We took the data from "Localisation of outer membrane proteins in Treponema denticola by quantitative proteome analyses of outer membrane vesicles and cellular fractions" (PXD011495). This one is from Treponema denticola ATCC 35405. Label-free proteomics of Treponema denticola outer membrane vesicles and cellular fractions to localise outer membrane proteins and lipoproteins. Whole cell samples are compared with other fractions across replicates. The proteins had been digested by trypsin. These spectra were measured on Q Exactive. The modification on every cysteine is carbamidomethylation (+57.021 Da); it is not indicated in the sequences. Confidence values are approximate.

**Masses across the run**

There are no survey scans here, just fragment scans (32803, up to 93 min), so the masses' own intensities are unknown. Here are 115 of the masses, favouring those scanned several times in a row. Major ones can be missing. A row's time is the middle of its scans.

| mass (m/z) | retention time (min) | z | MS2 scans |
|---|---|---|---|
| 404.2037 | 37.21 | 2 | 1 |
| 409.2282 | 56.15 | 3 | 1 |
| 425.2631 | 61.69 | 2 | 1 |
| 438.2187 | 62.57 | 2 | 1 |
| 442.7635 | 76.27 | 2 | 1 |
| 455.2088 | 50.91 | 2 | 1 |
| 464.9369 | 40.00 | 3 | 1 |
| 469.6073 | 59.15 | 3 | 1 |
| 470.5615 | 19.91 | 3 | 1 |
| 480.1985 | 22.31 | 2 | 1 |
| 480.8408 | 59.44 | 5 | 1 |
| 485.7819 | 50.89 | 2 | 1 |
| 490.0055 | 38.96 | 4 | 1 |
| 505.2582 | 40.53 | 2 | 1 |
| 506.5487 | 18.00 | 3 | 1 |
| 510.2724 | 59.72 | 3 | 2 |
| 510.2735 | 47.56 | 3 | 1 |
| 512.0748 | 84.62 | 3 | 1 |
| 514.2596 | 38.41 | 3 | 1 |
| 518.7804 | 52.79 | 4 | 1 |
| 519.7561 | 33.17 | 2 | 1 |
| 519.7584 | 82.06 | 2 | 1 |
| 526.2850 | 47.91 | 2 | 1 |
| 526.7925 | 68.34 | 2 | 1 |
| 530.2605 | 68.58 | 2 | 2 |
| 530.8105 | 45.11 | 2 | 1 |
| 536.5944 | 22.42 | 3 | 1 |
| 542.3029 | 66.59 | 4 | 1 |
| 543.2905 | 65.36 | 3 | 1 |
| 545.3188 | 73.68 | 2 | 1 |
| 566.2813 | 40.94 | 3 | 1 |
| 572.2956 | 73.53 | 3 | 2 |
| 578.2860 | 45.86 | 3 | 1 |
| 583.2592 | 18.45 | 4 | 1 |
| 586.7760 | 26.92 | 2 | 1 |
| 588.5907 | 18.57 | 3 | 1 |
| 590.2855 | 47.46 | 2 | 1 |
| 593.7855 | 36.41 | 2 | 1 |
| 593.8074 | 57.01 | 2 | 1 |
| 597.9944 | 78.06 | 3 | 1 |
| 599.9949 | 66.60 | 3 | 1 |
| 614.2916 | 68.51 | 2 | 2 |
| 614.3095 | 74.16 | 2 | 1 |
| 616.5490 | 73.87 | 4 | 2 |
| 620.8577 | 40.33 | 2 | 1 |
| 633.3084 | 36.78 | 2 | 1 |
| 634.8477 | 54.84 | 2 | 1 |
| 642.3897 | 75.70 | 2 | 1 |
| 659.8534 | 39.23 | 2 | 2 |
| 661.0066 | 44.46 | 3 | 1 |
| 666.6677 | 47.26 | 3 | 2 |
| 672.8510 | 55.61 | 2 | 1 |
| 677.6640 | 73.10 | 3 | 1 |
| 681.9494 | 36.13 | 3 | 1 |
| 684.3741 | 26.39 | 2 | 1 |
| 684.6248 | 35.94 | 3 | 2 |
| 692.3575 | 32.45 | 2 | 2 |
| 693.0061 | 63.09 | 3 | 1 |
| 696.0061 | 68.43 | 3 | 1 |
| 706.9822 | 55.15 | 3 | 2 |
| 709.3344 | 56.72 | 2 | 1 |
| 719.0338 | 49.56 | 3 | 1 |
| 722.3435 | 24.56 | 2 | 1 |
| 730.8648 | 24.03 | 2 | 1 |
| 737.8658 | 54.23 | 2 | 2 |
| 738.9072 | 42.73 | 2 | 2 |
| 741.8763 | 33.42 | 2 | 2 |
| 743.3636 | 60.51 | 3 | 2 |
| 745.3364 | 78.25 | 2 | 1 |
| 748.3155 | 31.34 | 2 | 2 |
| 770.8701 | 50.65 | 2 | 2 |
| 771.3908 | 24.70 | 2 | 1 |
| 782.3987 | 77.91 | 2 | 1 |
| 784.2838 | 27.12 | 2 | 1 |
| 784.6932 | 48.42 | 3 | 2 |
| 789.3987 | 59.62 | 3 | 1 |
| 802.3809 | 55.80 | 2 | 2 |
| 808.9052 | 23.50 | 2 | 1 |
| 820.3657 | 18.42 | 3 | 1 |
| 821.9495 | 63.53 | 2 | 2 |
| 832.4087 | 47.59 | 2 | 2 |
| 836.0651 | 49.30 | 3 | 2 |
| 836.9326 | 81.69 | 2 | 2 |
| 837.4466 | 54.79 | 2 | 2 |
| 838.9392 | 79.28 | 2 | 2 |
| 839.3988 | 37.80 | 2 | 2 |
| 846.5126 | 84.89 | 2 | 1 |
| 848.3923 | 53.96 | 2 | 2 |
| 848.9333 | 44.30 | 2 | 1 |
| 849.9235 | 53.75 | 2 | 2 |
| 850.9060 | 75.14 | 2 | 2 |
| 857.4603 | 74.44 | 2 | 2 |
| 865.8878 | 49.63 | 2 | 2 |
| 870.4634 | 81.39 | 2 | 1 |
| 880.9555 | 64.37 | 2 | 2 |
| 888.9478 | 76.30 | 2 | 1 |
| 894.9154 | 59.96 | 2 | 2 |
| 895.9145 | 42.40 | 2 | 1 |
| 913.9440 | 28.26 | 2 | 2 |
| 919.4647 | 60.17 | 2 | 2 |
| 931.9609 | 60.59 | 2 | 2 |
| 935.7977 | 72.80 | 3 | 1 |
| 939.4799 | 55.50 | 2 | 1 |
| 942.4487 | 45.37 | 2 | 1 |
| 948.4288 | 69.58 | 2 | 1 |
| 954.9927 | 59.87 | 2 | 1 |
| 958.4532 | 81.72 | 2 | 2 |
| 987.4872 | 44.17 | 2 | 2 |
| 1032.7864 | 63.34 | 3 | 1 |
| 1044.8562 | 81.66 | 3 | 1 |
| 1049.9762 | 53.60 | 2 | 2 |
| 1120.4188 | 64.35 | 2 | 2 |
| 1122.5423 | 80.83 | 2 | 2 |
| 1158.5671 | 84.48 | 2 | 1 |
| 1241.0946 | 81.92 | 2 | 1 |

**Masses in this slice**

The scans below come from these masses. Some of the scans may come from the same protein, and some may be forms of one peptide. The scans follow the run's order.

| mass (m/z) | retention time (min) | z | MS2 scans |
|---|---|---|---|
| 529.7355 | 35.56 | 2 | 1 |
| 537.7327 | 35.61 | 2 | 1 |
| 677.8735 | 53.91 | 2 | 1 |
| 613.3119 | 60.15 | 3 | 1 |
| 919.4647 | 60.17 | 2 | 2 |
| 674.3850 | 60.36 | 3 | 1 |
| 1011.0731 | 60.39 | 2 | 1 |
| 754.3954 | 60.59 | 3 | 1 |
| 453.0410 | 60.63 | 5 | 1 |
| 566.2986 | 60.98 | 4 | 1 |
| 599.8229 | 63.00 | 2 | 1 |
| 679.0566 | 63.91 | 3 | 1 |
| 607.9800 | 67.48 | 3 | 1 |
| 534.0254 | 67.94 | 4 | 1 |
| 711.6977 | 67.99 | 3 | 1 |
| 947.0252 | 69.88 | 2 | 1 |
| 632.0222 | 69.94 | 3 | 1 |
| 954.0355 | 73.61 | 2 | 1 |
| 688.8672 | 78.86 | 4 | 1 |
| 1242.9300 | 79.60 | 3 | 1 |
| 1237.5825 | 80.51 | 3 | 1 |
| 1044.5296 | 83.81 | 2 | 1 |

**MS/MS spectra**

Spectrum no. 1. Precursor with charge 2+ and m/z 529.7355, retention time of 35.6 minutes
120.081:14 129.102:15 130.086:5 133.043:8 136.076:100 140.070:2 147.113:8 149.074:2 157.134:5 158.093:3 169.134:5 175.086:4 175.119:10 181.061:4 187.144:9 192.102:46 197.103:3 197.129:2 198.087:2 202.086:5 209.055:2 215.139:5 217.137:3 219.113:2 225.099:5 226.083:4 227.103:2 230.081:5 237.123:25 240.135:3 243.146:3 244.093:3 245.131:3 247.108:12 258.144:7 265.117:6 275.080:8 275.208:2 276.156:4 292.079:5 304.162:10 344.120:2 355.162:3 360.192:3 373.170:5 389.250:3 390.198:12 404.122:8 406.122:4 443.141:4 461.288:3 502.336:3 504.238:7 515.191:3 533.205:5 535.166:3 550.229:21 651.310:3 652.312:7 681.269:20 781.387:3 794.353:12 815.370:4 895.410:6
Candidate peptides:
1) YTLMCNEK, confident, 99%
Source protein: aminomethyltransferase (gcvT, Q73M82)
Interpreted peaks: 147.113 [y(1)]; 276.156 [y(2)]; 390.198 [y(3)]; 550.229 [y(4)]; 681.269 [y(5)]; 794.353 [y(6)]; 265.117 [b(2)]; 129.102 [y(1)-H2O]; 130.086 [y(1)-NH3]; 258.144 [y(2)-H2O]; 373.170 [y(3)-NH3]; 533.205 [y(4)-NH3]; 247.108 [b(2)-H2O]; 360.192 [b(3)-H2O]; 237.123 [a(2)]; 187.144 [int. TL-CO]; 197.129 [int. TL-H2O]; 215.139 [int. TL]; 217.137 [int. LM-CO]; 226.083 [int. NE-H2O]; 244.093 [int. NE]; 245.131 [int. LM]; 275.080 [int. CN]; 292.079 [int. MC]; 404.122 [int. CNE]; 406.122 [int. MCN]; 535.166 [int. MCNE]; 133.043 [imm(C(cam))]; 136.076 [imm(Y)]

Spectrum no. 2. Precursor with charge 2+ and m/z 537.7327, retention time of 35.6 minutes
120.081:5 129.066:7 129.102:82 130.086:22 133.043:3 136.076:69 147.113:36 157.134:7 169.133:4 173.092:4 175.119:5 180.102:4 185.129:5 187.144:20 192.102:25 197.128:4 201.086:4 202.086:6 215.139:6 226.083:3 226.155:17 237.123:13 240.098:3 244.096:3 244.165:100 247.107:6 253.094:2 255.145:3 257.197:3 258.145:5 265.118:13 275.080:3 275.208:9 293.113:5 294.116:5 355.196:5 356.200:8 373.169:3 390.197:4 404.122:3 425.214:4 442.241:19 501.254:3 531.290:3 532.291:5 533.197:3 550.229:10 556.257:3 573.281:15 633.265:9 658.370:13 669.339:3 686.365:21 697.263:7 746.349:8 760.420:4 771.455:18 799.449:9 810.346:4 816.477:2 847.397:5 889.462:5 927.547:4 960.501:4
Relative to scan 1, this peptide measures about 15.99 Da heavier. Recurring here: scan 1's b(2), y(1), y(3) and y(4). Shifted by that mass: scan 1's y(5) to 697.263, y(6) to 810.346.
Candidate peptides:
1) YTLM(+15.99)CNEK, confident, 99%
Source protein: aminomethyltransferase (gcvT, Q73M82)
Interpreted peaks: 147.113 [y(1)]; 390.197 [y(3)]; 550.229 [y(4)]; 697.263 [y(5)]; 810.346 [y(6)]; 265.118 [b(2)]; 129.102 [y(1)-H2O]; 130.086 [y(1)-NH3]; 258.145 [y(2)-H2O]; 373.169 [y(3)-NH3]; 533.197 [y(4)-NH3]; 633.265 [y(5)-CH4SO]; 746.349 [y(6)-CH4SO]; 847.397 [y(7)-CH4SO]; 247.107 [b(2)-H2O]; 237.123 [a(2)]; 404.122 [int. CNE]; 133.043 [imm(C(cam))]; 136.076 [imm(Y)]

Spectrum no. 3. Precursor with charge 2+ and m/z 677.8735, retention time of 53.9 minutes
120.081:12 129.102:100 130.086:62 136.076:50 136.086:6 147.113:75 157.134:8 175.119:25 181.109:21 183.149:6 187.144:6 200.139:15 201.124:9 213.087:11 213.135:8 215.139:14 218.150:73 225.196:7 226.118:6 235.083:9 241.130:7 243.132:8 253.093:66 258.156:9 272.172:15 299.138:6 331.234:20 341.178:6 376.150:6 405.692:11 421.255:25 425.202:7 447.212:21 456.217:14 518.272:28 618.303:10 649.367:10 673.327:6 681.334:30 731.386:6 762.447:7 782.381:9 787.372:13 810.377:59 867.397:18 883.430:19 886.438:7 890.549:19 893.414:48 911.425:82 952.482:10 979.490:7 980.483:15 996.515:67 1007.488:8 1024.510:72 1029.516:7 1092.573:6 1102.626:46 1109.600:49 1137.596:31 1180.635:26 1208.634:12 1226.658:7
Candidate peptides:
1) RTPYYETLLAK, confident, 99%
Source protein: aminomethyltransferase (gcvT, Q73M82)
Interpreted peaks: 147.113 [y(1)]; 218.150 [y(2)]; 331.234 [y(3)]; 258.156 [b(2)]; 518.272 [b(4)]; 681.334 [b(5)]; 810.377 [b(6)]; 405.692 [b(6)++]; 911.425 [b(7)]; 456.217 [b(7)++]; 1024.510 [b(8)]; 1137.596 [b(9)]; 1208.634 [b(10)]; 129.102 [y(1)-H2O]; 130.086 [y(1)-NH3]; 200.139 [y(2)-H2O]; 201.124 [y(2)-NH3]; 1180.635 [y(10)-H2O]; 241.130 [b(2)-NH3]; 893.414 [b(7)-H2O]; 447.212 [b(7)-H2O++]; 1007.488 [b(8)-NH3]; 782.381 [a(6)]; 883.430 [a(7)]; 996.515 [a(8)]; 1109.600 [a(9)]; 187.144 [int. TL-CO]; 215.139 [int. TL]; 136.076 [imm(Y)]
Looks chimeric with: FAHYVITSQVVNSANEPR (3+, m/z 678.01): 175.119 [y(1)]; 272.172 [y(2)]; 618.303 [b(5)]; 673.327 [y(6)]; 731.386 [b(6)]; 787.372 [y(7)]; 886.438 [y(8)]

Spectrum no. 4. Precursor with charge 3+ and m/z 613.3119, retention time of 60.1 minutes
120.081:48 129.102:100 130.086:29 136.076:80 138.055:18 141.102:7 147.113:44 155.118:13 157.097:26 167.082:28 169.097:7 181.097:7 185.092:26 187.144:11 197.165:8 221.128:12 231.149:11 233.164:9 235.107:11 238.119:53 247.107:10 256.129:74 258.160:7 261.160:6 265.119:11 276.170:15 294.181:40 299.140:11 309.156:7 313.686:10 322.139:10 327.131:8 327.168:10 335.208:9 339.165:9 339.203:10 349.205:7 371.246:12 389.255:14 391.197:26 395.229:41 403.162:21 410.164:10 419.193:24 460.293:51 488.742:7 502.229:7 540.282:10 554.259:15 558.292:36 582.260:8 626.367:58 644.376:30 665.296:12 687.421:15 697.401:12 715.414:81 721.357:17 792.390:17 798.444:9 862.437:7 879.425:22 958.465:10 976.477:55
Candidate peptides:
1) KFIAPSAM(+15.99)PSAYYTFK, confident, 99%
Source protein: aminomethyltransferase (gcvT, Q73M82)
Interpreted peaks: 147.113 [y(1)]; 294.181 [y(2)]; 395.229 [y(3)]; 558.292 [y(4)]; 721.357 [y(5)]; 792.390 [y(6)]; 879.425 [y(7)]; 976.477 [y(8)]; 488.742 [y(8)++]; 276.170 [b(2)]; 389.255 [b(3)]; 460.293 [b(4)]; 644.376 [b(6)]; 715.414 [b(7)]; 129.102 [y(1)-H2O]; 130.086 [y(1)-NH3]; 540.282 [y(4)-H2O]; 958.465 [y(8)-H2O]; 258.160 [b(2)-H2O]; 371.246 [b(3)-H2O]; 626.367 [b(6)-H2O]; 313.686 [b(6)-H2O++]; 697.401 [b(7)-H2O]; 349.205 [b(7)-H2O++]; 687.421 [a(7)]; 141.102 [int. AP-CO]; 157.097 [int. PS-CO]; 167.082 [int. PS-H2O]; 169.097 [int. AP]; 185.092 [int. PS]; 233.164 [int. FI-CO]; 235.107 [int. AY]; 238.119 [int. APS-H2O]; 247.107 [int. YT-H2O]; 256.129 [int. APS]; 261.160 [int. FI]; 265.119 [int. YT]; 299.140 [int. YY-CO]; 322.139 [int. SAY]; 327.131 [int. YY]; 327.168 [int. APSA]; 403.162 [int. PSAM(+15.99)]; 419.193 [int. PSAY]; 582.260 [int. PSAYY]; 120.081 [imm(F)]; 136.076 [imm(Y)]

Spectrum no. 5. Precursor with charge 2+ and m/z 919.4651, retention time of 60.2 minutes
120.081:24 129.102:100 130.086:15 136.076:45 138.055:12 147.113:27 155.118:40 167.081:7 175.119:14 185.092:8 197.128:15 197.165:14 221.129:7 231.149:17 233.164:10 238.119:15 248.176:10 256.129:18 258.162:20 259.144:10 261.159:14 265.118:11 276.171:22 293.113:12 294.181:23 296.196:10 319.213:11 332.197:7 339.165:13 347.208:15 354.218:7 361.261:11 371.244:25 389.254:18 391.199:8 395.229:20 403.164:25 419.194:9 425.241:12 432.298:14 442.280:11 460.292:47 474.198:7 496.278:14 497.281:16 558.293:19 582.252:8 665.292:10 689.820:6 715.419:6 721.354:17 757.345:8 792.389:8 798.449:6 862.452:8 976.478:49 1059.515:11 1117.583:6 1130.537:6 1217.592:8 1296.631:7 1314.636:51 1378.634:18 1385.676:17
Same neutral mass as scan 4, in a different charge state and at about the same time. Shared peaks include that scan's b(7), y(1), y(2), y(3), y(4), y(5), y(6) and y(8).
Candidate peptides:
1) KFIAPSAM(+15.99)PSAYYTFK, confident, 99%
Source protein: aminomethyltransferase (gcvT, Q73M82)
Interpreted peaks: 147.113 [y(1)]; 294.181 [y(2)]; 395.229 [y(3)]; 558.293 [y(4)]; 721.354 [y(5)]; 792.389 [y(6)]; 976.478 [y(8)]; 1378.634 [y(12)]; 689.820 [y(12)++]; 276.171 [b(2)]; 389.254 [b(3)]; 460.292 [b(4)]; 715.419 [b(7)]; 862.452 [b(8)]; 129.102 [y(1)-H2O]; 130.086 [y(1)-NH3]; 1059.515 [y(9)-CH4SO]; 1314.636 [y(12)-CH4SO]; 1385.676 [y(13)-CH4SO]; 258.162 [b(2)-H2O]; 259.144 [b(2)-NH3]; 371.244 [b(3)-H2O]; 442.280 [b(4)-H2O]; 798.449 [b(8)-CH4SO]; 248.176 [a(2)]; 361.261 [a(3)]; 432.298 [a(4)]; 167.081 [int. PS-H2O]; 185.092 [int. PS]; 233.164 [int. FI-CO]; 238.119 [int. APS-H2O]; 256.129 [int. APS]; 261.159 [int. FI]; 265.118 [int. YT]; 332.197 [int. FIA]; 403.164 [int. PSAM(+15.99)]; 419.194 [int. PSAY]; 582.252 [int. PSAYY]; 120.081 [imm(F)]; 136.076 [imm(Y)]

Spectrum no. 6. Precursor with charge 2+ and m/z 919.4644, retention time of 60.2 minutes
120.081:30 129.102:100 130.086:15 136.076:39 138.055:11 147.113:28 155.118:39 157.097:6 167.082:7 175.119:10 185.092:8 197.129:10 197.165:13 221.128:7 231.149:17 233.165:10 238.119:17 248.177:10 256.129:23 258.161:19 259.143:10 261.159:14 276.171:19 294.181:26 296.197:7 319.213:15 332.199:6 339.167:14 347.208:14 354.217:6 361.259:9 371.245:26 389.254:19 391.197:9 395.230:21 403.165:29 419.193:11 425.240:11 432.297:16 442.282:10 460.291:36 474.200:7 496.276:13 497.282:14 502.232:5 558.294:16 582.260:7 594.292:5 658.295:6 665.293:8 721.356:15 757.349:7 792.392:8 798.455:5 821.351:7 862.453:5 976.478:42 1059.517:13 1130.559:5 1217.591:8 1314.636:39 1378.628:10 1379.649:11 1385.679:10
Same neutral mass as scan 4, at another charge and at about the same time. Shared peaks include scan 4's b(4), y(1), y(2), y(3), y(4), y(5), y(6) and y(8).
Candidate peptides:
1) KFIAPSAM(+15.99)PSAYYTFK, confident, 99%
Source protein: aminomethyltransferase (gcvT, Q73M82)
Interpreted peaks: 147.113 [y(1)]; 294.181 [y(2)]; 395.230 [y(3)]; 558.294 [y(4)]; 721.356 [y(5)]; 792.392 [y(6)]; 976.478 [y(8)]; 1378.628 [y(12)]; 276.171 [b(2)]; 389.254 [b(3)]; 460.291 [b(4)]; 862.453 [b(8)]; 129.102 [y(1)-H2O]; 130.086 [y(1)-NH3]; 1059.517 [y(9)-CH4SO]; 1130.559 [y(10)-CH4SO]; 1217.591 [y(11)-CH4SO]; 1314.636 [y(12)-CH4SO]; 1385.679 [y(13)-CH4SO]; 258.161 [b(2)-H2O]; 259.143 [b(2)-NH3]; 371.245 [b(3)-H2O]; 442.282 [b(4)-H2O]; 798.455 [b(8)-CH4SO]; 248.177 [a(2)]; 361.259 [a(3)]; 432.297 [a(4)]; 157.097 [int. PS-CO]; 167.082 [int. PS-H2O]; 185.092 [int. PS]; 233.165 [int. FI-CO]; 238.119 [int. APS-H2O]; 256.129 [int. APS]; 261.159 [int. FI]; 332.199 [int. FIA]; 403.165 [int. PSAM(+15.99)]; 419.193 [int. PSAY]; 582.260 [int. PSAYY]; 120.081 [imm(F)]; 136.076 [imm(Y)]

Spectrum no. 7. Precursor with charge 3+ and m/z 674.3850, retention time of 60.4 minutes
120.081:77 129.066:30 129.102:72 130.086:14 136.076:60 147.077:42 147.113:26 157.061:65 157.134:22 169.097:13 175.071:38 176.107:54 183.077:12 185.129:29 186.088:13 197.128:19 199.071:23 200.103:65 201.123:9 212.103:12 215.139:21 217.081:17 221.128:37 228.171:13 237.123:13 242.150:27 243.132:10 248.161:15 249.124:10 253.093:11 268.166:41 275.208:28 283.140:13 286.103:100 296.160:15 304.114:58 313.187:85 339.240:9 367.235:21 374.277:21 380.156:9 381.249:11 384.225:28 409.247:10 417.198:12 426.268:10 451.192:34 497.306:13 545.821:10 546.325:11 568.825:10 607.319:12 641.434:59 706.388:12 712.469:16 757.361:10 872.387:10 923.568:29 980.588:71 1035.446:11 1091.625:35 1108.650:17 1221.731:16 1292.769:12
Candidate peptides:
1) SSEIAQLAIQGPNAPAVVKK, confident, 99%
Source protein: aminomethyltransferase (gcvT, Q73M82)
Interpreted peaks: 147.113 [y(1)]; 275.208 [y(2)]; 374.277 [y(3)]; 641.434 [y(6)]; 712.469 [y(7)]; 923.568 [y(9)]; 980.588 [y(10)]; 1108.650 [y(11)]; 1221.731 [y(12)]; 1292.769 [y(13)]; 175.071 [b(2)]; 304.114 [b(3)]; 417.198 [b(4)]; 129.102 [y(1)-H2O]; 130.086 [y(1)-NH3]; 1091.625 [y(11)-NH3]; 157.061 [b(2)-H2O]; 286.103 [b(3)-H2O]; 147.077 [a(2)]; 268.166 [int. PAV]; 283.140 [int. QGP]; 313.187 [int. IAQ]; 367.235 [int. PAVV]; 384.225 [int. AQLA]; 426.268 [int. IAQL]

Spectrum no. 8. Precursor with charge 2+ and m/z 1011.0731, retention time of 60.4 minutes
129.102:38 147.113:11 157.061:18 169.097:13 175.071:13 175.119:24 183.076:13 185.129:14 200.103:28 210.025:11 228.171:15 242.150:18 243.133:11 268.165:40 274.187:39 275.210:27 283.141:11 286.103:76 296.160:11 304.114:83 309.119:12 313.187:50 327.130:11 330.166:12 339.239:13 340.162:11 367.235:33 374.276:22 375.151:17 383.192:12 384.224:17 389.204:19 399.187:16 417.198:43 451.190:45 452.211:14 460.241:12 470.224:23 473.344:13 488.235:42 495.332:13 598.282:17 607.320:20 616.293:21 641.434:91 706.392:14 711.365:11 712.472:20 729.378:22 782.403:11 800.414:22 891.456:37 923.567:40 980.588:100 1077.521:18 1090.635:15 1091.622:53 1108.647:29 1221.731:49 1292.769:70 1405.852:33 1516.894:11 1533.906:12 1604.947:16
The same neutral mass as scan 7, in a different charge state and at about the same time. Shared peaks include scan 7's y(3), y(6), y(7), y(9), y(10), y(11), y(12) and y(13).
Candidate peptides:
1) SSEIAQLAIQGPNAPAVVKK, confident, 99%
Source protein: aminomethyltransferase (gcvT, Q73M82)
Interpreted peaks: 147.113 [y(1)]; 275.210 [y(2)]; 374.276 [y(3)]; 473.344 [y(4)]; 641.434 [y(6)]; 712.472 [y(7)]; 923.567 [y(9)]; 980.588 [y(10)]; 1108.647 [y(11)]; 1221.731 [y(12)]; 1292.769 [y(13)]; 1405.852 [y(14)]; 1533.906 [y(15)]; 1604.947 [y(16)]; 175.071 [b(2)]; 304.114 [b(3)]; 417.198 [b(4)]; 488.235 [b(5)]; 616.293 [b(6)]; 729.378 [b(7)]; 800.414 [b(8)]; 129.102 [y(1)-H2O]; 1091.622 [y(11)-NH3]; 1516.894 [y(15)-NH3]; 157.061 [b(2)-H2O]; 286.103 [b(3)-H2O]; 399.187 [b(4)-H2O]; 470.224 [b(5)-H2O]; 598.282 [b(6)-H2O]; 711.365 [b(7)-H2O]; 782.403 [b(8)-H2O]; 389.204 [a(4)]; 460.241 [a(5)]; 169.097 [int. AP]; 185.129 [int. IA]; 200.103 [int. AQ]; 228.171 [int. VK]; 242.150 [int. QL]; 243.133 [int. EI]; 268.165 [int. PAV]; 283.141 [int. QGP]; 313.187 [int. IAQ]; 330.166 [int. SEI]; 340.162 [int. GPNA]; 367.235 [int. PAVV]; 384.224 [int. AQLA]; 495.332 [int. PAVVK]

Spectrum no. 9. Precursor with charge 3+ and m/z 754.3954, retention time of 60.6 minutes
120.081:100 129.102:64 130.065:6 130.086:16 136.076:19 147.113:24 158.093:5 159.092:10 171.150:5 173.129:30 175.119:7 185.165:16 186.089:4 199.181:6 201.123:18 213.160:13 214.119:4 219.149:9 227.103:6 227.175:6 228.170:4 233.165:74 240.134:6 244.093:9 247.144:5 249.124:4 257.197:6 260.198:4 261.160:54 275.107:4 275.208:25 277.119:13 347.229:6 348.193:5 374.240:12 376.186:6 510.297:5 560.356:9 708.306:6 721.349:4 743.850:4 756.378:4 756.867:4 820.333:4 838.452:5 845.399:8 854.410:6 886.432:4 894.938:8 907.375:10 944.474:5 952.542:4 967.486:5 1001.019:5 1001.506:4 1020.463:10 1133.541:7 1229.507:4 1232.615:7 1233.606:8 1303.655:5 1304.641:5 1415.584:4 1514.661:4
Candidate peptides:
1) FLLVVNAGNHDKDYDWVKK, probable, 90%
Source protein: aminomethyltransferase (gcvT, Q73M82)
Interpreted peaks: 147.113 [y(1)]; 275.208 [y(2)]; 560.356 [y(4)]; 838.452 [y(6)]; 845.399 [y(14)++]; 894.938 [y(15)++]; 944.474 [y(16)++]; 1001.019 [y(17)++]; 261.160 [b(2)]; 374.240 [b(3)]; 129.102 [y(1)-H2O]; 130.086 [y(1)-NH3]; 257.197 [y(2)-H2O]; 743.850 [y(12)-H2O++]; 886.432 [y(15)-NH3++]; 233.165 [a(2)]; 158.093 [int. NA-CO]; 185.165 [int. LV-CO]; 186.089 [int. NA]; 199.181 [int. LL-CO]; 213.160 [int. LV]; 214.119 [int. VN]; 227.175 [int. LL]; 228.170 [int. VK]; 120.081 [imm(F)]; 136.076 [imm(Y)]; 159.092 [imm(W)]

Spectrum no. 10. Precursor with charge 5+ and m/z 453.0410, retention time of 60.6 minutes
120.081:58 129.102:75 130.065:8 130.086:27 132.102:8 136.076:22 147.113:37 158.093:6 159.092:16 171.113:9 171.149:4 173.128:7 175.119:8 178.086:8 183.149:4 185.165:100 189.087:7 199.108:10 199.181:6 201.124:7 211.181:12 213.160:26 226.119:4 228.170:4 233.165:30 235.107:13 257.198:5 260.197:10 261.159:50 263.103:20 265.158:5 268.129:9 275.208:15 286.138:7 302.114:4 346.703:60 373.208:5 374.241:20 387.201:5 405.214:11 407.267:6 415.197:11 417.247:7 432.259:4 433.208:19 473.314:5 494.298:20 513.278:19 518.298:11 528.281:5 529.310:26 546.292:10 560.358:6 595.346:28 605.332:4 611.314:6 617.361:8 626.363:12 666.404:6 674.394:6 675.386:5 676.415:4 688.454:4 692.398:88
Same neutral mass as scan 9, in a different charge state and at about the same time. Recurring here: that scan's b(2), b(3), y(1), y(2) and y(4).
Candidate peptides:
1) FLLVVNAGNHDKDYDWVKK, probable, 90%
Source protein: aminomethyltransferase (gcvT, Q73M82)
Interpreted peaks: 147.113 [y(1)]; 275.208 [y(2)]; 560.358 [y(4)]; 675.386 [y(5)]; 261.159 [b(2)]; 374.241 [b(3)]; 473.314 [b(4)]; 129.102 [y(1)-H2O]; 130.086 [y(1)-NH3]; 257.198 [y(2)-H2O]; 233.165 [a(2)]; 120.081 [imm(F)]; 136.076 [imm(Y)]; 159.092 [imm(W)]

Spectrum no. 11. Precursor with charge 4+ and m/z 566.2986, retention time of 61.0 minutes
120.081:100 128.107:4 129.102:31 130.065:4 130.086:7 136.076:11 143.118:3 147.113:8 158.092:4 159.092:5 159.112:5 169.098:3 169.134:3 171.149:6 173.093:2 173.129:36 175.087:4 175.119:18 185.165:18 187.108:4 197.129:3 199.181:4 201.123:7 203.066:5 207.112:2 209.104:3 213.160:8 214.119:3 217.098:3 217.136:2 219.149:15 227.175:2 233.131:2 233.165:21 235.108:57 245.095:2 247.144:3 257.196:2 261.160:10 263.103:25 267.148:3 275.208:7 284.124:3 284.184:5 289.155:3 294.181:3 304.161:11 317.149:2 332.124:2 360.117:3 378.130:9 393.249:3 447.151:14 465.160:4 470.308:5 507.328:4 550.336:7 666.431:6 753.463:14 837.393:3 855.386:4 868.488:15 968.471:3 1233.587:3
Candidate peptides:
1) FLLVVNAGNHDKDYDWVKK picked at isotope +1, possible, 40%
Source protein: aminomethyltransferase (gcvT, Q73M82), if the peptide is right
Interpreted peaks: 147.113 [y(1)]; 275.208 [y(2)]; 261.160 [b(2)]; 129.102 [y(1)-H2O]; 130.086 [y(1)-NH3]; 257.196 [y(2)-H2O]; 233.165 [a(2)]; 120.081 [imm(F)]; 136.076 [imm(Y)]; 159.092 [imm(W)]

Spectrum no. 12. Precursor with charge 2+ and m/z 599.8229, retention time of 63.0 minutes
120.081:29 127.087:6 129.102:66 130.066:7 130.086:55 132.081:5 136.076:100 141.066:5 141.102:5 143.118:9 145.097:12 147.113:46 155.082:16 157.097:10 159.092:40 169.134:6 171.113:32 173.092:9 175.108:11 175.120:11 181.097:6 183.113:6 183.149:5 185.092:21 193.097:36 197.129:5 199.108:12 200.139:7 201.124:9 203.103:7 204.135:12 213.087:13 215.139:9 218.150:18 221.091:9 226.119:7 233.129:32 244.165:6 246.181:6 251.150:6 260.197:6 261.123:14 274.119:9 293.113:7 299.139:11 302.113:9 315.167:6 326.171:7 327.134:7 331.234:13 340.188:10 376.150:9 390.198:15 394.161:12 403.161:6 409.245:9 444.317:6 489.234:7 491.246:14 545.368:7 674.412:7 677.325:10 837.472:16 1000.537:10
Compared with scan 3, the neutral mass is about 156.10 Da lighter. Shared peaks include scan 3's y(1), y(2) and y(3).
Candidate peptides:
1) TPYYETLLAK, confident, 99%
Source protein: aminomethyltransferase (gcvT, Q73M82)
Interpreted peaks: 147.113 [y(1)]; 218.150 [y(2)]; 331.234 [y(3)]; 444.317 [y(4)]; 545.368 [y(5)]; 674.412 [y(6)]; 837.472 [y(7)]; 1000.537 [y(8)]; 199.108 [b(2)]; 129.102 [y(1)-H2O]; 130.086 [y(1)-NH3]; 200.139 [y(2)-H2O]; 201.124 [y(2)-NH3]; 181.097 [b(2)-H2O]; 171.113 [a(2)]; 376.150 [int. YET-H2O]; 394.161 [int. YET]; 136.076 [imm(Y)]

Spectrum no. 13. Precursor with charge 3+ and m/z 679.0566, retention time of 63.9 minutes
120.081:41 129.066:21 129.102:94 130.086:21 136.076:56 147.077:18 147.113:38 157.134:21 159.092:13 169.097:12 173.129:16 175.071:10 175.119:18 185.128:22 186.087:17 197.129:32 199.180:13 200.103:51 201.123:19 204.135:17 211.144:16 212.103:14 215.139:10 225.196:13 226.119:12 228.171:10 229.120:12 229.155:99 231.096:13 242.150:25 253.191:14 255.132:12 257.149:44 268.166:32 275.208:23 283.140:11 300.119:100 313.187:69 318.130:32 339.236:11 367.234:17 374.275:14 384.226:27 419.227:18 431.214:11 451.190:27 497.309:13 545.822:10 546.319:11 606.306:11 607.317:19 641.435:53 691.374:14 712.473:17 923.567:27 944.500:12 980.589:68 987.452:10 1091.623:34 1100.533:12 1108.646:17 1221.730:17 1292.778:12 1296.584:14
Against scan 7, the neutral mass is about 14.01 Da heavier. Shared peaks include scan 7's y(3), y(6), y(7), y(9), y(10), y(11), y(12) and y(13). Moved by the same mass: scan 7's b(3) to 318.130, b(4) to 431.214.
Candidate peptides:
1) SSE(+14.02)IAQLAIQGPNAPAVVKK, probable, 90%
Source protein: aminomethyltransferase (gcvT, Q73M82)
Interpreted peaks: 147.113 [y(1)]; 275.208 [y(2)]; 374.275 [y(3)]; 641.435 [y(6)]; 712.473 [y(7)]; 923.567 [y(9)]; 980.589 [y(10)]; 1108.646 [y(11)]; 1221.730 [y(12)]; 1292.778 [y(13)]; 175.071 [b(2)]; 318.130 [b(3)]; 431.214 [b(4)]; 129.102 [y(1)-H2O]; 130.086 [y(1)-NH3]; 1091.623 [y(11)-NH3]; 546.319 [y(11)-NH3++]; 300.119 [b(3)-H2O]; 147.077 [a(2)]; 268.166 [int. PAV]; 283.140 [int. QGP]; 313.187 [int. IAQ]; 367.234 [int. PAVV]; 384.226 [int. AQLA]

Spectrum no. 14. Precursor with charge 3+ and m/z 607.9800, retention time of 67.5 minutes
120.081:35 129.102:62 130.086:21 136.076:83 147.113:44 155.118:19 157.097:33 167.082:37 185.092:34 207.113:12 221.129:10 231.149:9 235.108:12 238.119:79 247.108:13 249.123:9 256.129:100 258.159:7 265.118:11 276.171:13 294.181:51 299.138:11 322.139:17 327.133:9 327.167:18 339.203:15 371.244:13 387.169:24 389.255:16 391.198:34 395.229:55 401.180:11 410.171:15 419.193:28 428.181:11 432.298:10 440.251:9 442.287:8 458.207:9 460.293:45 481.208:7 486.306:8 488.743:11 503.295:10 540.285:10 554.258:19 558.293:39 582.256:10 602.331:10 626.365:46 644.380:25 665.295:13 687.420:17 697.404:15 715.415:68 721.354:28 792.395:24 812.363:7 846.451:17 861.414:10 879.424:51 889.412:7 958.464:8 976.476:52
Compared with scan 4, this peptide measures about 16.00 Da lighter. The peaks in common include scan 4's y(2), y(3), y(4), y(5), y(6), y(7), y(8) and y(8)++.
Candidate peptides:
1) KFIAPSAMPSAYYTFK, confident, 99%
Source protein: aminomethyltransferase (gcvT, Q73M82)
Interpreted peaks: 147.113 [y(1)]; 294.181 [y(2)]; 395.229 [y(3)]; 558.293 [y(4)]; 721.354 [y(5)]; 792.395 [y(6)]; 879.424 [y(7)]; 976.476 [y(8)]; 488.743 [y(8)++]; 554.258 [y(9)++]; 276.171 [b(2)]; 389.255 [b(3)]; 460.293 [b(4)]; 644.380 [b(6)]; 715.415 [b(7)]; 846.451 [b(8)]; 129.102 [y(1)-H2O]; 130.086 [y(1)-NH3]; 540.285 [y(4)-H2O]; 861.414 [y(7)-H2O]; 958.464 [y(8)-H2O]; 258.159 [b(2)-H2O]; 371.244 [b(3)-H2O]; 626.365 [b(6)-H2O]; 697.404 [b(7)-H2O]; 432.298 [a(4)]; 687.420 [a(7)]; 157.097 [int. PS-CO]; 167.082 [int. PS-H2O]; 185.092 [int. PS]; 207.113 [int. AY-CO]; 221.129 [int. TF-CO]; 235.108 [int. AY]; 238.119 [int. APS-H2O]; 247.108 [int. YT-H2O]; 249.123 [int. TF]; 256.129 [int. APS]; 265.118 [int. YT]; 299.138 [int. YY-CO]; 322.139 [int. SAY]; 327.133 [int. YY]; 327.167 [int. APSA]; 387.169 [int. PSAM]; 410.171 [int. YYT-H2O]; 419.193 [int. PSAY]; 428.181 [int. YYT]; 582.256 [int. PSAYY]; 120.081 [imm(F)]; 136.076 [imm(Y)]

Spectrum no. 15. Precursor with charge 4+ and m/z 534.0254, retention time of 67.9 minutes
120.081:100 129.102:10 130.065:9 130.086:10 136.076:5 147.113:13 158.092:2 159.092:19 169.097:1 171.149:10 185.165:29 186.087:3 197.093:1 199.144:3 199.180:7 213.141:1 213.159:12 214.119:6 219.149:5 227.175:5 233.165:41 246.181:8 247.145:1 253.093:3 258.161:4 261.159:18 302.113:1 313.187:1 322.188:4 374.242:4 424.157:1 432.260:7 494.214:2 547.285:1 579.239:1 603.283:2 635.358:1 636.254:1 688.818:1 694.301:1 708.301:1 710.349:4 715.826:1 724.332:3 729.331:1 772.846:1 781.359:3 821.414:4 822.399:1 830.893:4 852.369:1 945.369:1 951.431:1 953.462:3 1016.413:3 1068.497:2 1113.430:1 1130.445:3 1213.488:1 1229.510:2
Relative to scan 9, the neutral mass is about 128.09 Da lighter. The peaks in common include scan 9's b(2), b(3) and y(1). Shifted by that mass, divided by the ion's charge: that scan's y(4) to 432.260 (y(3) here), y(6) to 710.349 (y(5) here), y(14)++ to 781.359 (y(13)++ here), y(15)++ to 830.893 (y(14)++ here).
Candidate peptides:
1) FLLVVNAGNHDKDYDWVK, confident, 99%
Source protein: aminomethyltransferase (gcvT, Q73M82)
Interpreted peaks: 147.113 [y(1)]; 246.181 [y(2)]; 432.260 [y(3)]; 547.285 [y(4)]; 710.349 [y(5)]; 953.462 [y(7)]; 1068.497 [y(8)]; 603.283 [y(9)++]; 688.818 [y(11)++]; 724.332 [y(12)++]; 781.359 [y(13)++]; 830.893 [y(14)++]; 261.159 [b(2)]; 374.242 [b(3)]; 129.102 [y(1)-H2O]; 130.086 [y(1)-NH3]; 715.826 [y(12)-NH3++]; 772.846 [y(13)-NH3++]; 233.165 [a(2)]; 158.092 [int. NA-CO]; 171.149 [int. VV-CO]; 185.165 [int. LV-CO]; 186.087 [int. NA]; 199.144 [int. VV]; 199.180 [int. LL-CO]; 213.159 [int. LV]; 214.119 [int. VN]; 227.175 [int. LL]; 253.093 [int. HD]; 302.113 [int. DW]; 313.187 [int. VVN]; 424.157 [int. GNHD]; 120.081 [imm(F)]; 136.076 [imm(Y)]; 159.092 [imm(W)]

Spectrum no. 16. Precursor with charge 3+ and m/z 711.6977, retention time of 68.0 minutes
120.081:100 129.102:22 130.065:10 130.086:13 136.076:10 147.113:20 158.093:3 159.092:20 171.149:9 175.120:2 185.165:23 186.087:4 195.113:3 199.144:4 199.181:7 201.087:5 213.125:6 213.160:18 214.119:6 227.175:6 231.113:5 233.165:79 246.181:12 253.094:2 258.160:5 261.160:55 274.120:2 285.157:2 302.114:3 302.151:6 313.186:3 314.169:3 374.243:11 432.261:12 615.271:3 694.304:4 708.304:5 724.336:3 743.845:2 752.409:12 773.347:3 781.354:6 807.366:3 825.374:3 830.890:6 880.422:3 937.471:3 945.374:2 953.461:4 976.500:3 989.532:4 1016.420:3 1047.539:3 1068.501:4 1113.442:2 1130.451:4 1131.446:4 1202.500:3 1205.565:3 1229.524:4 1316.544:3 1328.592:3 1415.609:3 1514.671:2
Same neutral mass as scan 15, in a different charge state and at about the same time. The peaks in common include scan 15's b(3), y(1), y(2), y(3), y(8), y(12)++, y(13)++ and y(14)++.
Candidate peptides:
1) FLLVVNAGNHDKDYDWVK, confident, 99%
Source protein: aminomethyltransferase (gcvT, Q73M82)
Interpreted peaks: 147.113 [y(1)]; 246.181 [y(2)]; 432.261 [y(3)]; 825.374 [y(6)]; 1068.501 [y(8)]; 1205.565 [y(9)]; 724.336 [y(12)++]; 781.354 [y(13)++]; 830.890 [y(14)++]; 880.422 [y(15)++]; 261.160 [b(2)]; 374.243 [b(3)]; 129.102 [y(1)-H2O]; 130.086 [y(1)-NH3]; 807.366 [y(6)-H2O]; 233.165 [a(2)]; 158.093 [int. NA-CO]; 171.149 [int. VV-CO]; 185.165 [int. LV-CO]; 186.087 [int. NA]; 199.144 [int. VV]; 199.181 [int. LL-CO]; 213.160 [int. LV]; 214.119 [int. VN]; 227.175 [int. LL]; 253.094 [int. HD]; 274.120 [int. DW-CO]; 285.157 [int. VNA]; 302.114 [int. DW]; 313.186 [int. VVN]; 120.081 [imm(F)]; 136.076 [imm(Y)]; 159.092 [imm(W)]

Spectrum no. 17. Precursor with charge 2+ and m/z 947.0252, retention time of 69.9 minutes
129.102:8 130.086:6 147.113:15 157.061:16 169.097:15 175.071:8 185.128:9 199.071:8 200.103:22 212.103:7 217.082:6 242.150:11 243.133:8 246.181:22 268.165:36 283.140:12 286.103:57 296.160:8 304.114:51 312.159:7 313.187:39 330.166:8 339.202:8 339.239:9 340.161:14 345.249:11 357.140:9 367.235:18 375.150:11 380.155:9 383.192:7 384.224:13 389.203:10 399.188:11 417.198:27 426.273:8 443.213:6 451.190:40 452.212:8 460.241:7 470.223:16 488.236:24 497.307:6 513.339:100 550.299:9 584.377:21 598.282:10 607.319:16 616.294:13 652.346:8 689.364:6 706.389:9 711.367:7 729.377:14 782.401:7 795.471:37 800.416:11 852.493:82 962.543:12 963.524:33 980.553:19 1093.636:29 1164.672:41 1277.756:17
Relative to scan 8, the neutral mass is about 128.10 Da lighter. Recurring here: scan 8's b(2), b(3), b(4), b(5), b(6), b(7), b(8) and y(1). Shifted by that mass: that scan's y(3) to 246.181 (y(2) here), y(4) to 345.249 (y(3) here), y(6) to 513.339 (y(5) here), y(7) to 584.377 (y(6) here), y(9) to 795.471 (y(8) here).
Candidate peptides:
1) SSEIAQLAIQGPNAPAVVK, confident, 99%
Source protein: aminomethyltransferase (gcvT, Q73M82)
Interpreted peaks: 147.113 [y(1)]; 246.181 [y(2)]; 345.249 [y(3)]; 513.339 [y(5)]; 584.377 [y(6)]; 795.471 [y(8)]; 852.493 [y(9)]; 980.553 [y(10)]; 1093.636 [y(11)]; 1164.672 [y(12)]; 1277.756 [y(13)]; 175.071 [b(2)]; 304.114 [b(3)]; 417.198 [b(4)]; 488.236 [b(5)]; 616.294 [b(6)]; 729.377 [b(7)]; 800.416 [b(8)]; 129.102 [y(1)-H2O]; 130.086 [y(1)-NH3]; 963.524 [y(10)-NH3]; 157.061 [b(2)-H2O]; 286.103 [b(3)-H2O]; 399.188 [b(4)-H2O]; 470.223 [b(5)-H2O]; 598.282 [b(6)-H2O]; 711.367 [b(7)-H2O]; 782.401 [b(8)-H2O]; 389.203 [a(4)]; 460.241 [a(5)]; 169.097 [int. AP]; 185.128 [int. IA]; 199.071 [int. SE-H2O]; 200.103 [int. AQ]; 212.103 [int. PN]; 217.082 [int. SE]; 242.150 [int. QL]; 243.133 [int. EI]; 268.165 [int. PAV]; 283.140 [int. QGP]; 313.187 [int. IAQ]; 330.166 [int. SEI]; 339.202 [int. APAV]; 340.161 [int. GPNA]; 367.235 [int. PAVV]; 384.224 [int. AQLA]; 426.273 [int. IAQL]; 550.299 [int. PNAPAV]

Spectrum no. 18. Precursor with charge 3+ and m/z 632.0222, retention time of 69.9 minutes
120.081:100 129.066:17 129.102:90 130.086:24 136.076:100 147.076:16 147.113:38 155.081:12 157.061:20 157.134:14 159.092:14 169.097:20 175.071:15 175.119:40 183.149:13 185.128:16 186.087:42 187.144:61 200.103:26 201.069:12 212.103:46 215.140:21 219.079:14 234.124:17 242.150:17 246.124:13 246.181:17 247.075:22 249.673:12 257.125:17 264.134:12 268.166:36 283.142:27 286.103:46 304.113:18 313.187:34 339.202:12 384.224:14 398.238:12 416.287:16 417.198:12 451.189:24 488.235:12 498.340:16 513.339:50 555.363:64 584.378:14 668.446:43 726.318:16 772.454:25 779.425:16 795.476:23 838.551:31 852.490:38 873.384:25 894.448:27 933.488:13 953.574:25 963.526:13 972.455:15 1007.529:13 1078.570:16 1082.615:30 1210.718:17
Candidate peptides:
1) SSEIAQLAIQGPNAPAVVK picked at isotope +1, confident, 99%
Source protein: aminomethyltransferase (gcvT, Q73M82)
Interpreted peaks: 147.113 [y(1)]; 246.181 [y(2)]; 416.287 [y(4)]; 513.339 [y(5)]; 584.378 [y(6)]; 795.476 [y(8)]; 398.238 [y(8)++]; 852.490 [y(9)]; 175.071 [b(2)]; 304.113 [b(3)]; 417.198 [b(4)]; 488.235 [b(5)]; 129.102 [y(1)-H2O]; 130.086 [y(1)-NH3]; 963.526 [y(10)-NH3]; 157.061 [b(2)-H2O]; 286.103 [b(3)-H2O]; 147.076 [a(2)]; 268.166 [int. PAV]; 283.142 [int. QGP]; 313.187 [int. IAQ]; 339.202 [int. APAV]; 384.224 [int. AQLA]

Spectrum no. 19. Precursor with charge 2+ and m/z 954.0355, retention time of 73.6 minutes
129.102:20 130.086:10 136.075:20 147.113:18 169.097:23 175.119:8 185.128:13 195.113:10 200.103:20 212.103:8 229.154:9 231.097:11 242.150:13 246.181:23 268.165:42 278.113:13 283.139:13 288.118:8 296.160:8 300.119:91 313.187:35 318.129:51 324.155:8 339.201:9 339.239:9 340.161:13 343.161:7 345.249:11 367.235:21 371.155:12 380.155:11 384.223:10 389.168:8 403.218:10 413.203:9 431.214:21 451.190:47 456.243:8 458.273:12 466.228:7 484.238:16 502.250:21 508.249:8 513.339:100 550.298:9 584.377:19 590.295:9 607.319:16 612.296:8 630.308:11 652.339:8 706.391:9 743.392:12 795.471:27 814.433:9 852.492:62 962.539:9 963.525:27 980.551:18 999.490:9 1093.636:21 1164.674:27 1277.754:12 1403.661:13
Against scan 17, the neutral mass is about 14.02 Da heavier. The peaks in common include scan 17's y(5), y(6), y(8), y(9), y(10), y(11), y(12) and y(13). Shifted by that mass: that scan's b(3) to 318.129, b(4) to 431.214, b(5) to 502.250, b(6) to 630.308, b(7) to 743.392.
Candidate peptides:
1) SSE(+14.02)IAQLAIQGPNAPAVVK, probable, 85%
Source protein: aminomethyltransferase (gcvT, Q73M82)
Interpreted peaks: 147.113 [y(1)]; 246.181 [y(2)]; 345.249 [y(3)]; 513.339 [y(5)]; 584.377 [y(6)]; 795.471 [y(8)]; 852.492 [y(9)]; 980.551 [y(10)]; 1093.636 [y(11)]; 1164.674 [y(12)]; 1277.754 [y(13)]; 318.129 [b(3)]; 431.214 [b(4)]; 502.250 [b(5)]; 630.308 [b(6)]; 743.392 [b(7)]; 814.433 [b(8)]; 129.102 [y(1)-H2O]; 130.086 [y(1)-NH3]; 229.154 [y(2)-NH3]; 963.525 [y(10)-NH3]; 300.119 [b(3)-H2O]; 413.203 [b(4)-H2O]; 484.238 [b(5)-H2O]; 612.296 [b(6)-H2O]; 403.218 [a(4)]; 169.097 [int. AP]; 185.128 [int. IA]; 200.103 [int. AQ]; 212.103 [int. PN]; 231.097 [int. SE(+14.02)]; 242.150 [int. QL]; 268.165 [int. PAV]; 283.139 [int. QGP]; 313.187 [int. IAQ]; 339.201 [int. APAV]; 340.161 [int. GPNA]; 367.235 [int. PAVV]; 384.223 [int. AQLA]; 456.243 [int. E(+14.02)IAQ]; 550.298 [int. PNAPAV]

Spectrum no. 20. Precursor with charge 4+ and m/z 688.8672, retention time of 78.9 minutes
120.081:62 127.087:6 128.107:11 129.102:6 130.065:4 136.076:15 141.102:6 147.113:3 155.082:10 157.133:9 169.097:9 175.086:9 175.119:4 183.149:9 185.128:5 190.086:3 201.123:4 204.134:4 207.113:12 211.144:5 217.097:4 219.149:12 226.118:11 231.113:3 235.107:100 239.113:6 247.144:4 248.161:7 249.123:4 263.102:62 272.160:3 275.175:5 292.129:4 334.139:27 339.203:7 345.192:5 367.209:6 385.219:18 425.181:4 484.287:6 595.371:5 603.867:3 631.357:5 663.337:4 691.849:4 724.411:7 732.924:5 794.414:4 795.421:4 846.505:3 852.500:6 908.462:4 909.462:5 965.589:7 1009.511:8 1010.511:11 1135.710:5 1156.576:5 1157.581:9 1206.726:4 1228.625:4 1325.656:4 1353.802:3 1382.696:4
Candidate peptides:
1) FVEFGGYEMPIQFAGILKEHLAVR picked at isotope +1, probable, 90%
Source protein: aminomethyltransferase (gcvT, Q73M82)
Interpreted peaks: 175.119 [y(1)]; 595.371 [y(5)]; 724.411 [y(6)]; 852.500 [y(7)]; 965.589 [y(8)]; 1135.710 [y(10)]; 1206.726 [y(11)]; 603.867 [y(11)++]; 1353.802 [y(12)]; 846.505 [y(15)++]; 247.144 [b(2)]; 732.924 [y(13)-NH3++]; 219.149 [a(2)]; 334.139 [int. EFG]; 339.203 [int. PIQ]; 425.181 [int. FGGY]; 120.081 [imm(F)]; 136.076 [imm(Y)]

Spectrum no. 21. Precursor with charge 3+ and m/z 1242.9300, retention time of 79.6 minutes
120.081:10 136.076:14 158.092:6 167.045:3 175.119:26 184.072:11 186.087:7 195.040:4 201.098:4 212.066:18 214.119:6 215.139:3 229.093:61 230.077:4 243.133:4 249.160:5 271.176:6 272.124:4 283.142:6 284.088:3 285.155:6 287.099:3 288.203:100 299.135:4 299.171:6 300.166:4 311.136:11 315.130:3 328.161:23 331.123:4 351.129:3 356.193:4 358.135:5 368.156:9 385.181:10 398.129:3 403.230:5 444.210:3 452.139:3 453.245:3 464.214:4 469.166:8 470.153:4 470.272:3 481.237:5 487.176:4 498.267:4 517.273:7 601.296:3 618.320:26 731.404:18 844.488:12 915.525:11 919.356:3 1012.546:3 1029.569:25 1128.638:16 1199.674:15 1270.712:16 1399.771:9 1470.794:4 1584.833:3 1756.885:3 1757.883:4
Candidate peptides:
1) NNVGLFDVSHM(+15.99)GEFYIEGDNAEAAVNALITNDIR picked at isotope +2, probable, 95%
Source protein: aminomethyltransferase (gcvT, Q73M82)
Interpreted peaks: 175.119 [y(1)]; 288.203 [y(2)]; 403.230 [y(3)]; 517.273 [y(4)]; 618.320 [y(5)]; 731.404 [y(6)]; 844.488 [y(7)]; 915.525 [y(8)]; 1029.569 [y(9)]; 1128.638 [y(10)]; 1199.674 [y(11)]; 1270.712 [y(12)]; 1470.794 [y(14)]; 1584.833 [y(15)]; 1756.885 [y(17)]; 229.093 [b(2)]; 328.161 [b(3)]; 385.181 [b(4)]; 498.267 [b(5)]; 158.092 [y(1)-NH3]; 271.176 [y(2)-NH3]; 601.296 [y(5)-NH3]; 1012.546 [y(9)-NH3]; 212.066 [b(2)-NH3]; 311.136 [b(3)-NH3]; 368.156 [b(4)-NH3]; 481.237 [b(5)-NH3]; 201.098 [a(2)]; 300.166 [a(3)]; 470.272 [a(5)]; 186.087 [int. NA]; 214.119 [int. NV]; 215.139 [int. IT]; 230.077 [int. DN]; 243.133 [int. IE]; 272.124 [int. AEA]; 285.155 [int. AVN]; 287.099 [int. GDN]; 299.171 [int. NAL]; 315.130 [int. NAE]; 331.123 [int. TND]; 356.193 [int. AAVN]; 358.135 [int. GDNA]; 444.210 [int. ITND]; 120.081 [imm(F)]; 136.076 [imm(Y)]; 1757.883 [y(17) isotope]

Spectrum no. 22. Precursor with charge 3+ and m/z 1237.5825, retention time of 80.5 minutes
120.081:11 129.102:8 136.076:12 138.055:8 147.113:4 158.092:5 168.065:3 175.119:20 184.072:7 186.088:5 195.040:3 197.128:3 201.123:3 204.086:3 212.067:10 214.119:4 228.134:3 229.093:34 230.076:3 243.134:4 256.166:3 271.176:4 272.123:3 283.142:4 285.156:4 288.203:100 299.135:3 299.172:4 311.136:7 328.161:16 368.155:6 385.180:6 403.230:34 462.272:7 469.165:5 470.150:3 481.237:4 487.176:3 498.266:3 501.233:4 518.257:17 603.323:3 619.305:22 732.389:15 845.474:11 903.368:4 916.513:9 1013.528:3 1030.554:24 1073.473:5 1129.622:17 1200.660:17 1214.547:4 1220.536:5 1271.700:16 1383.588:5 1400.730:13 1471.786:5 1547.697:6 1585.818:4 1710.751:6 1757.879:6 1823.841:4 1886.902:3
Candidate peptides:
1) NNVGLFDVSHMGEFYIEGDNAEAAVNALITN(+0.98)DIR picked at isotope +1, probable, 90%
Source protein: aminomethyltransferase (gcvT, Q73M82)
Interpreted peaks: 175.119 [y(1)]; 288.203 [y(2)]; 403.230 [y(3)]; 518.257 [y(4)]; 619.305 [y(5)]; 732.389 [y(6)]; 845.474 [y(7)]; 916.513 [y(8)]; 1030.554 [y(9)]; 1129.622 [y(10)]; 1200.660 [y(11)]; 1271.700 [y(12)]; 1400.730 [y(13)]; 1471.786 [y(14)]; 1585.818 [y(15)]; 1757.879 [y(17)]; 1886.902 [y(18)]; 229.093 [b(2)]; 328.161 [b(3)]; 385.180 [b(4)]; 498.266 [b(5)]; 1547.697 [b(14)]; 1710.751 [b(15)]; 1823.841 [b(16)]; 158.092 [y(1)-NH3]; 271.176 [y(2)-NH3]; 501.233 [y(4)-NH3]; 1013.528 [y(9)-NH3]; 212.067 [b(2)-NH3]; 311.136 [b(3)-NH3]; 368.155 [b(4)-NH3]; 481.237 [b(5)-NH3]; 1383.588 [b(13)-NH3]; 186.088 [int. NA]; 214.119 [int. NV]; 230.076 [int. DN]; 243.134 [int. IE]; 272.123 [int. AEA]; 285.156 [int. AVN]; 299.172 [int. NAL]; 120.081 [imm(F)]; 136.076 [imm(Y)]

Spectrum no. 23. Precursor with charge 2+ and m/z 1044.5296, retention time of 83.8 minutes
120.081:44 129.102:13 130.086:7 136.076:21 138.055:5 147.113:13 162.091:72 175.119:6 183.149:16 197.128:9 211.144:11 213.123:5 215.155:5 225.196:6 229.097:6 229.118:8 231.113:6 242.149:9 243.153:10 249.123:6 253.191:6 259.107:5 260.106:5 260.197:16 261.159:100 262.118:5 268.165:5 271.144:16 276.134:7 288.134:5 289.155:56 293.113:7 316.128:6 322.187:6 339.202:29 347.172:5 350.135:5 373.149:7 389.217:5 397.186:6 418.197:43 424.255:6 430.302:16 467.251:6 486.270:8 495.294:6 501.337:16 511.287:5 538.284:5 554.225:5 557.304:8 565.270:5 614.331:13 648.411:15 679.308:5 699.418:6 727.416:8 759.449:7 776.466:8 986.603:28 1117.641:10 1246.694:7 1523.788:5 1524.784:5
Candidate peptides:
1) (+42.01)-FVEFGGYEMPIQFAGILK, probable, 85%
Source protein: aminomethyltransferase (gcvT, Q73M82)
Interpreted peaks: 147.113 [y(1)]; 260.197 [y(2)]; 430.302 [y(4)]; 501.337 [y(5)]; 648.411 [y(6)]; 776.466 [y(7)]; 986.603 [y(9)]; 1117.641 [y(10)]; 1246.694 [y(11)]; 1523.788 [y(14)]; 289.155 [b(2)]; 418.197 [b(3)]; 565.270 [b(4)]; 679.308 [b(6)]; 129.102 [y(1)-H2O]; 130.086 [y(1)-NH3]; 271.144 [b(2)-H2O]; 162.091 [a(1)]; 261.159 [a(2)]; 183.149 [int. PI-CO]; 211.144 [int. PI]; 229.118 [int. VE]; 242.149 [int. IQ]; 262.118 [int. FGG]; 276.134 [int. QF]; 293.113 [int. YE]; 339.202 [int. PIQ]; 347.172 [int. QFA]; 350.135 [int. GYE]; 389.217 [int. IQF]; 486.270 [int. PIQF]; 557.304 [int. PIQFA]; 614.331 [int. PIQFAG]; 120.081 [imm(F)]; 136.076 [imm(Y)]; 1524.784 [y(14) isotope]

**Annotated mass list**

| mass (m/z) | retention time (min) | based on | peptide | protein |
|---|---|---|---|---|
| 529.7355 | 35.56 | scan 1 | YTLMCNEK | gcvT |
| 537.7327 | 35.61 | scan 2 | YTLM(+15.99)CNEK | gcvT |
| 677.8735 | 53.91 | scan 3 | RTPYYETLLAK | gcvT |
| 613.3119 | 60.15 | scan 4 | KFIAPSAM(+15.99)PSAYYTFK | gcvT |
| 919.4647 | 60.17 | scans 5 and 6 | KFIAPSAM(+15.99)PSAYYTFK | gcvT |
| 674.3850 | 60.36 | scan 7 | SSEIAQLAIQGPNAPAVVKK | gcvT |
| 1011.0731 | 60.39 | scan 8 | SSEIAQLAIQGPNAPAVVKK | gcvT |
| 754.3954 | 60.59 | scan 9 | FLLVVNAGNHDKDYDWVKK | gcvT |
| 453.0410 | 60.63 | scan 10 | FLLVVNAGNHDKDYDWVKK | gcvT |
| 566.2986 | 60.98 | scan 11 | FLLVVNAGNHDKDYDWVKK picked at isotope +1 (only a guess) | gcvT, if the peptide is right |
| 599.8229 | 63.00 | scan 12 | TPYYETLLAK | gcvT |
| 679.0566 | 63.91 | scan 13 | SSE(+14.02)IAQLAIQGPNAPAVVKK | gcvT |
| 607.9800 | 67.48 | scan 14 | KFIAPSAMPSAYYTFK | gcvT |
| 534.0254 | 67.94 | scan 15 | FLLVVNAGNHDKDYDWVK | gcvT |
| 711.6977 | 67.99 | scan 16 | FLLVVNAGNHDKDYDWVK | gcvT |
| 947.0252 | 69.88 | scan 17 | SSEIAQLAIQGPNAPAVVK | gcvT |
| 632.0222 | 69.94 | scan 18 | SSEIAQLAIQGPNAPAVVK picked at isotope +1 | gcvT |
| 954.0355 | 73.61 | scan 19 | SSE(+14.02)IAQLAIQGPNAPAVVK | gcvT |
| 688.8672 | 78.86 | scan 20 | FVEFGGYEMPIQFAGILKEHLAVR picked at isotope +1 | gcvT |
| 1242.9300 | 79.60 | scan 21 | NNVGLFDVSHM(+15.99)GEFYIEGDNAEAAVNALITNDIR picked at isotope +2 | gcvT |
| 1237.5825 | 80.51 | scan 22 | NNVGLFDVSHMGEFYIEGDNAEAAVNALITN(+0.98)DIR picked at isotope +1 | gcvT |
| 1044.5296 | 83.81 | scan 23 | (+42.01)-FVEFGGYEMPIQFAGILK | gcvT |

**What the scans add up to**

- Scans 1, 2, 3, 4, 5, 6, 7, 8, 9, 10, 12, 13, 14, 15, 16, 17, 18, 19, 20, 21, 22 and 23: 11 peptides of aminomethyltransferase (gcvT, Q73M82). These scans cover residues 3-13, 17-74, 83-90, 107-125 and 137-171 of its 357 residues. Scan 11 may belong here too.